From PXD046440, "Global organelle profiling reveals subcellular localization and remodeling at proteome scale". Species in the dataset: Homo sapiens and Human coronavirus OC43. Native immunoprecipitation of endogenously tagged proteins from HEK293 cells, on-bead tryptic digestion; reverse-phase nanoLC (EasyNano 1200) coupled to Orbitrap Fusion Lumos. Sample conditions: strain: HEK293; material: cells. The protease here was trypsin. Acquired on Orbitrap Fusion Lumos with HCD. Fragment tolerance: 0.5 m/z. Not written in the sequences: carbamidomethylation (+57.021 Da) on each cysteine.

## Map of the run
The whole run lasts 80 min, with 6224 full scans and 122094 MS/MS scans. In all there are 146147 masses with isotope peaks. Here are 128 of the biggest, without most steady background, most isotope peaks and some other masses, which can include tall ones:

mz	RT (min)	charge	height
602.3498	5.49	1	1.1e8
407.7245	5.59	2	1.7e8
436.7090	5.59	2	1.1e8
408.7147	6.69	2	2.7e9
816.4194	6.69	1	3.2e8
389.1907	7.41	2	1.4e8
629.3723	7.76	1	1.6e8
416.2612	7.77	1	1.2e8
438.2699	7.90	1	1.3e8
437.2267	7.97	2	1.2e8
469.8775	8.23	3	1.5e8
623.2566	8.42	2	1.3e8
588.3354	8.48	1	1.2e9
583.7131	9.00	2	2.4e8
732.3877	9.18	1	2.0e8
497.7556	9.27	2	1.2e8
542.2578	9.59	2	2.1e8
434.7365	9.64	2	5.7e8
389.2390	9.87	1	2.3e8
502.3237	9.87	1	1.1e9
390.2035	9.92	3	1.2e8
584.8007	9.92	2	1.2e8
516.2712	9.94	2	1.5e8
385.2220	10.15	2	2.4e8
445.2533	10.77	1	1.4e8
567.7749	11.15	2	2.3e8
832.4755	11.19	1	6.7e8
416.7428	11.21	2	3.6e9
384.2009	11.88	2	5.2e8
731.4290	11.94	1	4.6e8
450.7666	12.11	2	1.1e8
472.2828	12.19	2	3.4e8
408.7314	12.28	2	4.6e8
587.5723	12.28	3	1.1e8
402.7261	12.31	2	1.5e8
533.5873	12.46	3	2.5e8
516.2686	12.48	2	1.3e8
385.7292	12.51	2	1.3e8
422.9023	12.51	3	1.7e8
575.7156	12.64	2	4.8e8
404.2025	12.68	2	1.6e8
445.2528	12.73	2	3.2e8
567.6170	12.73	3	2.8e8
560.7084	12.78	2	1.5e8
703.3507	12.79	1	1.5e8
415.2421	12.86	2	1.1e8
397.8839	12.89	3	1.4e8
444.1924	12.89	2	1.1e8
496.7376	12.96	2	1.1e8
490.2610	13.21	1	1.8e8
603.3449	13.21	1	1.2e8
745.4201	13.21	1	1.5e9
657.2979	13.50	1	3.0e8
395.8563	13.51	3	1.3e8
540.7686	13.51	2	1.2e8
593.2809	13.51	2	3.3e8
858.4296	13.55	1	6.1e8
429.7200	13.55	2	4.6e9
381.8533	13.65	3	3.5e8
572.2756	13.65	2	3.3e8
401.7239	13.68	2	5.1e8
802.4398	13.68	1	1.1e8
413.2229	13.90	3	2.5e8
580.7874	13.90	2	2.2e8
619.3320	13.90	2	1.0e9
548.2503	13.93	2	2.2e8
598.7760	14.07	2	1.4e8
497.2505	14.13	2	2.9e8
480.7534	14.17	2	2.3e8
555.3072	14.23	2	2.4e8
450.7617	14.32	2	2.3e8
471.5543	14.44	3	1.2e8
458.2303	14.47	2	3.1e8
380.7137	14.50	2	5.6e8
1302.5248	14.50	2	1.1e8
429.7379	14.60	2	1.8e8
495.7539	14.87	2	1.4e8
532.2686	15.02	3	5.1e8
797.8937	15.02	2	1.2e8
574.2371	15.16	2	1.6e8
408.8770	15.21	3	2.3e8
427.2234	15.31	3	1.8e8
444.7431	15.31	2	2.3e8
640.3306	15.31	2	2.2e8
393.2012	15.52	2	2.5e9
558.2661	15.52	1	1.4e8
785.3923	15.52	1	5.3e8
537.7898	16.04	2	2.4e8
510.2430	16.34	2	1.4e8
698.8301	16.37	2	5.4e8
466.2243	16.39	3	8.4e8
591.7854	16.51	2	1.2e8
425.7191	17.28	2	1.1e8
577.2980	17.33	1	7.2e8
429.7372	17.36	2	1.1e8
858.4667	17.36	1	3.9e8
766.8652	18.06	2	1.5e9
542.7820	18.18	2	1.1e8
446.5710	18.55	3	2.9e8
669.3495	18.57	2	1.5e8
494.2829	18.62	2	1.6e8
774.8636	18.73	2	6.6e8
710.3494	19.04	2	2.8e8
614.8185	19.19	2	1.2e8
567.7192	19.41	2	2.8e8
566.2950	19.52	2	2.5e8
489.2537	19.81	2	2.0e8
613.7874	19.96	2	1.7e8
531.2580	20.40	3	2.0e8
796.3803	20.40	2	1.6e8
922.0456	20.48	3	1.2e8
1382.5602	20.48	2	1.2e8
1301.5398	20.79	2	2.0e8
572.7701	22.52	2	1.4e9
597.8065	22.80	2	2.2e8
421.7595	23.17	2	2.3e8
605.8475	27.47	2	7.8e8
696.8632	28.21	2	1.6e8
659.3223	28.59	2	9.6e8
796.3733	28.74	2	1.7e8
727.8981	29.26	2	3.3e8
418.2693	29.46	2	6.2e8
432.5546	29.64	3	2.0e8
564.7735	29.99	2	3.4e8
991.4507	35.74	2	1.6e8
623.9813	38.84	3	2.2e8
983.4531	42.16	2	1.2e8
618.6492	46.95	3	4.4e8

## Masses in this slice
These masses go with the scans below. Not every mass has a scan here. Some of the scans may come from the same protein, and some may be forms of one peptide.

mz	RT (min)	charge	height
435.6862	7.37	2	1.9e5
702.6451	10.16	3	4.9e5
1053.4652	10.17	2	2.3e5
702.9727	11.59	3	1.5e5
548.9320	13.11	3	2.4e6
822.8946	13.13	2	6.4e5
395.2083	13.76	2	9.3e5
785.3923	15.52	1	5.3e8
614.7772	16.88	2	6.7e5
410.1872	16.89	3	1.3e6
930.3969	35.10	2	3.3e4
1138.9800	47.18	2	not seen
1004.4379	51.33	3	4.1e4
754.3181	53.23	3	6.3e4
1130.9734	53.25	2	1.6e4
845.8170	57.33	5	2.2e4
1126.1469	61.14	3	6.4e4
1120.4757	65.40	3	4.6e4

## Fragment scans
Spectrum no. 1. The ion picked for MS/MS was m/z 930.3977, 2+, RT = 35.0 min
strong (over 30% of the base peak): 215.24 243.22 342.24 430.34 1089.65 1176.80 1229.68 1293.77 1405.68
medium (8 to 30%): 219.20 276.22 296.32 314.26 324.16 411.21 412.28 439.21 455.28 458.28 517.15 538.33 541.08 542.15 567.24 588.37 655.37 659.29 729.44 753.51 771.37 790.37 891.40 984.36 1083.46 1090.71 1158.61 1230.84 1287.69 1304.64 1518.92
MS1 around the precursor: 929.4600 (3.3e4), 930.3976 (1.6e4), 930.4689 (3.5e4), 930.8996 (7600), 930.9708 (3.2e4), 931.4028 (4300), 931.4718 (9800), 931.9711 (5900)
Possible peptides: {"AM(ox)GYQPLVTM(ox)DDAMER": 0.50, "AM(ox)GYQPLVTMDDAM(ox)ER": 0.40}
Protein: Sterol-4-alpha-carboxylate 3-dehydrogenase, decarboxylating (NSDHL, Q15738)
Ions assigned, assuming the first: b2 (219.20) | b3 (276.22) | a4 (411.21) | b4 (439.21) | b5 (567.24) | y8 (984.36) | y9 (1083.46) | y11 (1293.77)

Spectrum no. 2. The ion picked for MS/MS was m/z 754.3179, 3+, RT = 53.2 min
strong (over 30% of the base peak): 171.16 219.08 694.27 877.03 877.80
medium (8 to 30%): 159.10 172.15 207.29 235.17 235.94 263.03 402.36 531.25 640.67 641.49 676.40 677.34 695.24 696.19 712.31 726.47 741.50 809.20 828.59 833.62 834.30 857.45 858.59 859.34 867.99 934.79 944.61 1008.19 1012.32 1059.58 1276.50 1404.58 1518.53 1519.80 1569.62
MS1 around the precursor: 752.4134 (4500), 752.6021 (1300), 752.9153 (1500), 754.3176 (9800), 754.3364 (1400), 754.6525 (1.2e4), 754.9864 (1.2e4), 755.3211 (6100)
Possible peptides: {"DMFDPHGWSEDSYYEALAK": 0.99}
Protein: SAP30-binding protein (SAP30BP, Q9UHR5)
Ions assigned: imm W (159.10) | a2 (219.08) | y4 (402.36) | y5 (531.25) | y6-H2O (676.40) | y6 (694.27) | y6 isotope (695.24) | y14++ (828.59) | y7 (857.45) | y15-H2O++ (867.99) | y15++ (877.03) | y16++ (934.79) | y8 (944.61) | y17++ (1008.19) | y9 (1059.58) | b12 (1404.58) | y13 (1518.53)

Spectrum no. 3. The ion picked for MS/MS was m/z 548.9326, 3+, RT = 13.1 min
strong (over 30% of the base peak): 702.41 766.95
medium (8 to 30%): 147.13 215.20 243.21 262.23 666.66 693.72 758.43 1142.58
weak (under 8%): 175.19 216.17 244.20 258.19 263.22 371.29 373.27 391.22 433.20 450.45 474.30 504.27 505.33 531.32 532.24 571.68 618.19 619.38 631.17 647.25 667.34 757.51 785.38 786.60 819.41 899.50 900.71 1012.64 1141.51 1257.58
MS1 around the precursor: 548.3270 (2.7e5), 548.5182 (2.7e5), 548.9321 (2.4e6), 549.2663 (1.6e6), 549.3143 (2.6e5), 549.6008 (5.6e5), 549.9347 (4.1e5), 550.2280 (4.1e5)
Possible peptides: {"LEAAERDNQNLEDK": 0.99}
Protein: Homer protein homolog 2 (HOMER2, Q9NSB8)
Ions assigned: y1 (147.13) | a2 (215.20) | b2 (243.21) | y2 (262.23) | y3-H2O (373.27) | y3 (391.22) | b8++ (450.45) | y4 (504.27) | y11++ (666.66) | y12-NH3++ (693.72) | b7 (785.38) | b8 (899.50) | b10 (1141.51)

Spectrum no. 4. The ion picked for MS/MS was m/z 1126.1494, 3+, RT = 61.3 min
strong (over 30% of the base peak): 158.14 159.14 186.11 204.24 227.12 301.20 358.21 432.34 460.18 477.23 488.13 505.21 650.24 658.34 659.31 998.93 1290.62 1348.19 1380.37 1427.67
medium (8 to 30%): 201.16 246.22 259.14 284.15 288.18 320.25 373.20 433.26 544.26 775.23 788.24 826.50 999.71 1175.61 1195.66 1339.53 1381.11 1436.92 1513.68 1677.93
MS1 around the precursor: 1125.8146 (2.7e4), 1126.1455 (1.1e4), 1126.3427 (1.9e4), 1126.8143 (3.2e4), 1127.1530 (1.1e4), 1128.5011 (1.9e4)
Possible peptides: {"NADGFIDLEEYIGDM(ox)YSHDGN(deam)TDEPEWVK": 0.55}
Protein: Calumenin (CALU, O43852), if the peptide is right
Ions assigned: a2 (158.14) | imm W (159.14) | b2 (186.11) | y2 (246.22) | b3-NH3 (284.15) | b3 (301.20) | b4 (358.21) | y3 (432.34) | a5 (477.23) | b5 (505.21) | y4-NH3 (544.26) | y5 (658.34) | y5 isotope (659.31) | y17++ (998.93) | y10 (1175.61) | y11 (1290.62) | y23++ (1380.37) | y12 (1427.67) | y24++ (1436.92) | y14 (1677.93)

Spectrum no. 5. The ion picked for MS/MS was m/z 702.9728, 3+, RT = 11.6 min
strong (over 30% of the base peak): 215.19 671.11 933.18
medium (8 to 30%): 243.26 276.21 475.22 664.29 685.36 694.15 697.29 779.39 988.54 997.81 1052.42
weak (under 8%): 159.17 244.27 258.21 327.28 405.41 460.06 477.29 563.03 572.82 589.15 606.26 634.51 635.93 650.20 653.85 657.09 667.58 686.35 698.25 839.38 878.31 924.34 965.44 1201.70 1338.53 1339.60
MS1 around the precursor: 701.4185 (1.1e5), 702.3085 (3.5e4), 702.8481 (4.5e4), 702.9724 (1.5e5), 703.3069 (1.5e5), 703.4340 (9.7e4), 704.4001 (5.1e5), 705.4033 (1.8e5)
Possible peptides: {"IETSSNHSQASSVN(deam)GTDDEK": 0.90}
Protein: a variant or close relative of Homer protein homolog 2 (HOMER2, Q9NSB8)
Ions assigned: a2 (215.19) | b2 (243.26) | y2-H2O (258.21) | y2 (276.21) | b12-H2O++ (606.26) | y6 (664.29) | parent-H2O+++ (697.29) | y7 (779.39) | y8 (878.31) | y18++ (933.18) | y9 (965.44) | y19-H2O++ (988.54) | y19++ (997.81) | y10 (1052.42) | y13 (1338.53)

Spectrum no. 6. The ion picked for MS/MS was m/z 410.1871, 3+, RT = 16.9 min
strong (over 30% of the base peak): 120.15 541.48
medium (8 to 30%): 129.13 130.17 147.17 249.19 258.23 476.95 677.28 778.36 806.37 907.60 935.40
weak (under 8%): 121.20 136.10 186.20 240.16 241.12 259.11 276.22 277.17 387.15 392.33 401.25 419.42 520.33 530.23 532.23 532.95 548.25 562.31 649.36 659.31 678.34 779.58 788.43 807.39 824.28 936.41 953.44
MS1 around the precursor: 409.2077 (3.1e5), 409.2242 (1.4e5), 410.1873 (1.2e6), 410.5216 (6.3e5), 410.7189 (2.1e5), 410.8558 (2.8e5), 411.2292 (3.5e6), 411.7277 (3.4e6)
Possible peptides: {"FEDRFEEEK": 0.99}
Protein: Protein FAM13A (FAM13A, O94988)
Ions assigned: imm F (120.15) | y1-H2O (129.13) | y1 (147.17) | a2 (249.19) | y2-H2O (258.23) | y2 (276.22) | y3-H2O (387.15) | b3 (392.33) | y6++ (419.42) | y7++ (476.95) | b4-H2O (530.23) | y8++ (541.48) | b4 (548.25) | b5-H2O (677.28) | b6-H2O (806.37) | b6 (824.28) | b7-H2O or y7-NH3 (935.40) | b7 (953.44)

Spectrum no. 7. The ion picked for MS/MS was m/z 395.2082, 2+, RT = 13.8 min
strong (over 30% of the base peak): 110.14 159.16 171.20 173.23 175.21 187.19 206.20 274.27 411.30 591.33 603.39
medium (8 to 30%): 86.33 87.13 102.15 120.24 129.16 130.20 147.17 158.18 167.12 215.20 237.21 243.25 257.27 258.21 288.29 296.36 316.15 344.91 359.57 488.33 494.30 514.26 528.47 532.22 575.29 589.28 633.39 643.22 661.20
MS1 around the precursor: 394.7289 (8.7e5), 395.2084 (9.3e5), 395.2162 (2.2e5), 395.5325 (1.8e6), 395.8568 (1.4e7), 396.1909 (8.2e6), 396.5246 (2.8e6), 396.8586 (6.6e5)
Possible peptides: {"SVADELR": 0.95}
Protein: Endoribonuclease ZC3H12A (ZC3H12A, Q5D1E8) (or a close relative)
Ions assigned: imm L/I (86.33) | y1-NH3 (158.18) | a2 (159.16) | y1 (175.21) | b2 (187.19) | b3 (258.21) | y2 (288.29) | y4 (532.22) | y5 (603.39)

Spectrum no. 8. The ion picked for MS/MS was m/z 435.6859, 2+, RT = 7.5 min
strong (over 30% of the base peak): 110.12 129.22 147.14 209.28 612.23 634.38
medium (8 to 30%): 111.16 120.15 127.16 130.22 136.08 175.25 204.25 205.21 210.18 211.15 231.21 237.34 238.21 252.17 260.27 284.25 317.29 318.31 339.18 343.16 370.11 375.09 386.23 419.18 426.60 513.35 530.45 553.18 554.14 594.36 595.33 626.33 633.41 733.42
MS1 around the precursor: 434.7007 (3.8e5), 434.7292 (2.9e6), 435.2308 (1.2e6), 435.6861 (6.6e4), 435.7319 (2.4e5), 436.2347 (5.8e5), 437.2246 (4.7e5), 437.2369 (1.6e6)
Possible peptides: unknown

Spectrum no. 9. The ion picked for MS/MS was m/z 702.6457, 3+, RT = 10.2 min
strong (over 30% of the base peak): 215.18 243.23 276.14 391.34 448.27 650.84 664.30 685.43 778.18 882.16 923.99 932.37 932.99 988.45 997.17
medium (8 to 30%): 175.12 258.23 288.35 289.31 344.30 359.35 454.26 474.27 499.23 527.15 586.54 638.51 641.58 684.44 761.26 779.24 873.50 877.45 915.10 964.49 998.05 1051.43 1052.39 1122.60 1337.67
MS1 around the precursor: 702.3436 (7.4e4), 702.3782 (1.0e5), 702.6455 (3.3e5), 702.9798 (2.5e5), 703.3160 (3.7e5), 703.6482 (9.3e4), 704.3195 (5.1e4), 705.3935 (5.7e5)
Against scan 5, this peptide measures about 0.98 Da lighter. Recurring here: scan 5's b2, y2 and y6.
Possible peptides: {"IETSSNHSQASSVNGTDDEK": 0.99}
Protein: a variant or close relative of Homer protein homolog 2 (HOMER2, Q9NSB8)
Ions assigned: a2 (215.18) | b2 (243.23) | y2-H2O (258.23) | y2 (276.14) | b3 (344.30) | y3 (391.34) | y6 (664.30) | y7-NH3 (761.26) | y7 (778.18) | y7 isotope (779.24) | y8 (877.45) | y17++ (882.16) | y18++ (932.37) | y9 (964.49) | y19++ (997.17) | y10 (1051.43) | y10 isotope (1052.39) | y11 (1122.60) | y13 (1337.67)

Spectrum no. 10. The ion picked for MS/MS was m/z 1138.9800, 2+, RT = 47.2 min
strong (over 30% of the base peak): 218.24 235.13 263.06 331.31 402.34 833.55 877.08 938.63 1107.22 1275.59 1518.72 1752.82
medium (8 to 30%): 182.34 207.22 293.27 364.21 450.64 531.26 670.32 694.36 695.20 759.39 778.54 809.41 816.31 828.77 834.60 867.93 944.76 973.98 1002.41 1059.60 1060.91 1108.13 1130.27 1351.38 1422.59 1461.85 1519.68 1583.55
Compared with scan 2, the neutral mass is about 16.01 Da heavier. Recurring here: scan 2's y4, y5, y6, y9, y13, y14++ and y15++.
Possible peptides: {"DM(ox)FDPHGWSEDSYYEALAK": 0.90}
Protein: SAP30-binding protein (SAP30BP, Q9UHR5)
Ions assigned: y2 (218.24) | a2 (235.13) | b2 (263.06) | y3 (331.31) | y4 (402.34) | y5 (531.26) | y6 (694.36) | b6 (759.39) | b7 (816.31) | y14++ (828.77) | y15-H2O++ (867.93) | y15++ (877.08) | b15++ (938.63) | b16++ (973.98) | b8 (1002.41) | y9 (1059.60) | parent-H2O++ (1130.27) | y11 (1275.59) | y12 (1461.85) | y13 (1518.72) | y13 isotope (1519.68) | b13 (1583.55) | y15 (1752.82)

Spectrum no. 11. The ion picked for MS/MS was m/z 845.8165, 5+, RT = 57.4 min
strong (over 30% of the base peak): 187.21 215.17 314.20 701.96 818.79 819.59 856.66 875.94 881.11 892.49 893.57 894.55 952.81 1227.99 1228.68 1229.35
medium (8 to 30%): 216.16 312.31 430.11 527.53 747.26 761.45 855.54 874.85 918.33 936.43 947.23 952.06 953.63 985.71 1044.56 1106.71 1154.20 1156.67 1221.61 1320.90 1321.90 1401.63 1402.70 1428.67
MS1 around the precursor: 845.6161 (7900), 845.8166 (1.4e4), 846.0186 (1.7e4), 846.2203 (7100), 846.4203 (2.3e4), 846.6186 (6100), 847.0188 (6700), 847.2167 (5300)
Possible peptides: unidentified

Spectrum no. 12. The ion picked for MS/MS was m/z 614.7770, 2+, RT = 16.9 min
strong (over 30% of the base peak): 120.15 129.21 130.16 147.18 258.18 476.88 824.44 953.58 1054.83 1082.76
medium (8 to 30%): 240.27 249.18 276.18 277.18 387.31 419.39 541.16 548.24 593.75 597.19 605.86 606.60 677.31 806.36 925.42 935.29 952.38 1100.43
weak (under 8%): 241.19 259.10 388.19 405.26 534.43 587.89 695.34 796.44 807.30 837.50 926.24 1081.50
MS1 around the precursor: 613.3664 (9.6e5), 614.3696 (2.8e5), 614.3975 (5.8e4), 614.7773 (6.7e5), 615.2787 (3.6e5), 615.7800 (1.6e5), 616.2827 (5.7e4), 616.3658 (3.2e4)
Same neutral mass as scan 6, in a different charge state and at about the same time. Recurring here: that scan's b4, b6, b7, y1, y2, y6++, y7++ and y8++.
Possible peptides: {"FEDRFEEEK": 0.99}
Protein: Protein FAM13A (FAM13A, O94988)
Ions assigned: y1-H2O (129.21) | y1 (147.18) | a2 (249.18) | y2-H2O (258.18) | y2 (276.18) | b2 (277.18) | y3-H2O (387.31) | y3 (405.26) | y6++ (419.39) | y7++ (476.88) | y4 (534.43) | y8++ (541.16) | b4 (548.24) | parent-H2O++ (605.86) | parent-NH3++ (606.60) | b5-H2O (677.31) | b5 (695.34) | a6 (796.44) | b6-H2O (806.36) | b6 (824.44) | y6 (837.50) | a7 (925.42) | y7 (952.38) | b7 (953.58) | y8 (1081.50)

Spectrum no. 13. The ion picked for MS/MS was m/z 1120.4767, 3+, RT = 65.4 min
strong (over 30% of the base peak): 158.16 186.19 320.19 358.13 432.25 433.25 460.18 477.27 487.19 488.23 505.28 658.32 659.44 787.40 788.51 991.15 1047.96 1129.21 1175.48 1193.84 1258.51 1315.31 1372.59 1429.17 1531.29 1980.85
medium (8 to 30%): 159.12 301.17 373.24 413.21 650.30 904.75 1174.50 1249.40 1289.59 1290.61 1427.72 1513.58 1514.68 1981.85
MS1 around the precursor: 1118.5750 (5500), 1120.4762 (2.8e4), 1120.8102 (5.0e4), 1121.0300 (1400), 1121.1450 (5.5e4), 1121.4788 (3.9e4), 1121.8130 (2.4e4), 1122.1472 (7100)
Possible peptides: {"NADGFIDLEEYIGDMYSHDGNTDEPEWVK": 0.90}
Protein: Calumenin (CALU, O43852)
Ions assigned: a2 (158.16) | imm W (159.12) | b2 (186.19) | b3 (301.17) | b4 (358.13) | y3 (432.25) | b5-H2O (487.19) | b9++ or b5-NH3 (488.23) | b5 (505.28) | y5 (658.32) | y6 (787.40) | y15++ (904.75) | y10 (1174.50) | b11-H2O or y21-NH3++ (1249.40) | y11 (1289.59) | y11 isotope (1290.61) | y13 (1513.58) | y13 isotope (1514.68)

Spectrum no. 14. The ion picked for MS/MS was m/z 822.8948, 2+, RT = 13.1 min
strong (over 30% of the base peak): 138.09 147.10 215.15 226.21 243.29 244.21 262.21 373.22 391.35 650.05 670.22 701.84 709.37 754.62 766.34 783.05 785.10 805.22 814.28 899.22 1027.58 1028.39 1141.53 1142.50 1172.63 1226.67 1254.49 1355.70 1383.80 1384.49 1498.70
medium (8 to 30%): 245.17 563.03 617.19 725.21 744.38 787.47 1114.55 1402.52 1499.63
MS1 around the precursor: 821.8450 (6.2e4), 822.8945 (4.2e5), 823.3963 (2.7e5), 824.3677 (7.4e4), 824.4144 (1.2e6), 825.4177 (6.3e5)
The same neutral mass as scan 3, at another charge and at about the same time. Shared peaks include that scan's b2, b10, y1, y2 and y3.
Possible peptides: {"LEAAERDNQNLEDK": 0.99}
Protein: Homer protein homolog 2 (HOMER2, Q9NSB8)
Ions assigned: y1 (147.10) | a2 (215.15) | b2 (243.29) | y2 (262.21) | y3 (391.35) | b6 (670.22) | y12++ (701.84) | y13++ (766.34) | parent-H2O++ (814.28) | b9 (1027.58) | y9-NH3 (1114.55) | b10 (1141.53) | b10 isotope (1142.50) | b11 (1254.49) | b12 (1383.80) | y12 (1402.52) | b13 (1498.70) | b13 isotope (1499.63)

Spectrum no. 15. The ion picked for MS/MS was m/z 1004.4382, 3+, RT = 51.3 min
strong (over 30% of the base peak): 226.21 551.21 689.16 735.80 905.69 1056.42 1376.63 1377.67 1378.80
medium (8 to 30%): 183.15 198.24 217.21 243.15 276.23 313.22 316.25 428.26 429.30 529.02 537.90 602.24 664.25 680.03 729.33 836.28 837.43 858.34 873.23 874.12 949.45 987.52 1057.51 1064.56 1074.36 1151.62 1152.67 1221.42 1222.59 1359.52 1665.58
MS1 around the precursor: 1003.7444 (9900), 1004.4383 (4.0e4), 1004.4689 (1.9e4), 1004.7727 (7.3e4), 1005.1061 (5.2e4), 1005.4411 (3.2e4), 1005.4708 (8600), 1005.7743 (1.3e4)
Possible peptides: {"NQDAGDQEESFVSEVPQSDLTALCDEK": 0.99}
Protein: Protein FAM13A (FAM13A, O94988)
Ions assigned: b2 (243.15) | y2 or y4++ (276.23) | b4 (429.30) | b10++ (537.90) | y4 (551.21) | y5 (664.25) | y12++ (689.16) | b7 or y13-H2O++ (729.33) | y7 (836.28) | b8 (858.34) | y8 (949.45) | b10-H2O (1056.42) | b10-H2O isotope (1057.51) | y9 (1064.56) | b10 (1074.36) | y10 (1151.62) | y10 isotope (1152.67) | b11 (1221.42) | y12-NH3 or b25-H2O++ (1359.52) | y12 (1376.63) | y12 isotope (1377.67)

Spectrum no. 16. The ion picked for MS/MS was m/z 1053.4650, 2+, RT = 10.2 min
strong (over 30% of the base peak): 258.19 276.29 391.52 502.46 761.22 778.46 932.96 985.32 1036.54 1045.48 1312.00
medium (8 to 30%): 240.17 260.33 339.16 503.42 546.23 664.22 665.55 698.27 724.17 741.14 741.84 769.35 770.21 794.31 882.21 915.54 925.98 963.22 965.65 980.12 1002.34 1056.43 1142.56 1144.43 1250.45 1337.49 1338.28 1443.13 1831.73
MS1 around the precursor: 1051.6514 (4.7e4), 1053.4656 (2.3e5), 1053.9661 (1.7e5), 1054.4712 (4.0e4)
The same neutral mass as scan 9, at another charge and at about the same time. The peaks in common include that scan's y2, y3, y6, y7, y13 and y17++.
Possible peptides: {"IETSSNHSQASSVNGTDDEK": 0.90}
Protein: a variant or close relative of Homer protein homolog 2 (HOMER2, Q9NSB8)
Ions assigned: y2-H2O (258.19) | y2 (276.29) | y3 (391.52) | y6 (664.22) | b7 (769.35) | y7 (778.46) | y17++ (882.21) | b11 (1142.56) | y12 (1250.45) | y13 (1337.49)

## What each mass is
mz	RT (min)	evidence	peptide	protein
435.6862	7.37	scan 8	unknown	-
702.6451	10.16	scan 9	IETSSNHSQASSVNGTDDEK	a variant or close relative of HOMER2
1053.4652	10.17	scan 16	IETSSNHSQASSVNGTDDEK	a variant or close relative of HOMER2
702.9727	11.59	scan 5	IETSSNHSQASSVN(deam)GTDDEK	a variant or close relative of HOMER2
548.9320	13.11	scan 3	LEAAERDNQNLEDK	HOMER2
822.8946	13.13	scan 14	LEAAERDNQNLEDK	HOMER2
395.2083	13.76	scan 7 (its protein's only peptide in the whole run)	SVADELR	ZC3H12A (or a close relative) (rests on one peptide)
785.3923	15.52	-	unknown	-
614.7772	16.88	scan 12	FEDRFEEEK	FAM13A
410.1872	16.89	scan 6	FEDRFEEEK	FAM13A
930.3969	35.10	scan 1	AM(ox)GYQPLVTM(ox)DDAMER (site uncertain)	NSDHL
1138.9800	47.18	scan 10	DM(ox)FDPHGWSEDSYYEALAK	SAP30BP
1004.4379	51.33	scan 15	NQDAGDQEESFVSEVPQSDLTALCDEK	FAM13A
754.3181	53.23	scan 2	DMFDPHGWSEDSYYEALAK	SAP30BP
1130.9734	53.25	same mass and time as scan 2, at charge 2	DMFDPHGWSEDSYYEALAK	SAP30BP
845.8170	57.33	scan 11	unknown	-
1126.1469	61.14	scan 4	NADGFIDLEEYIGDM(ox)YSHDGN(deam)TDEPEWVK (uncertain)	CALU, if the peptide is right
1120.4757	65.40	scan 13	NADGFIDLEEYIGDMYSHDGNTDEPEWVK	CALU

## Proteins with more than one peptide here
- Scans 3, 5, 9, 14 and 16: 2 peptides of Homer protein homolog 2 (HOMER2, Q9NSB8) or of its close relatives.
- Scans 6, 12 and 15: 2 peptides of Protein FAM13A (FAM13A, O94988). These scans cover residues 546-572 and 682-690 of its 1023 residues.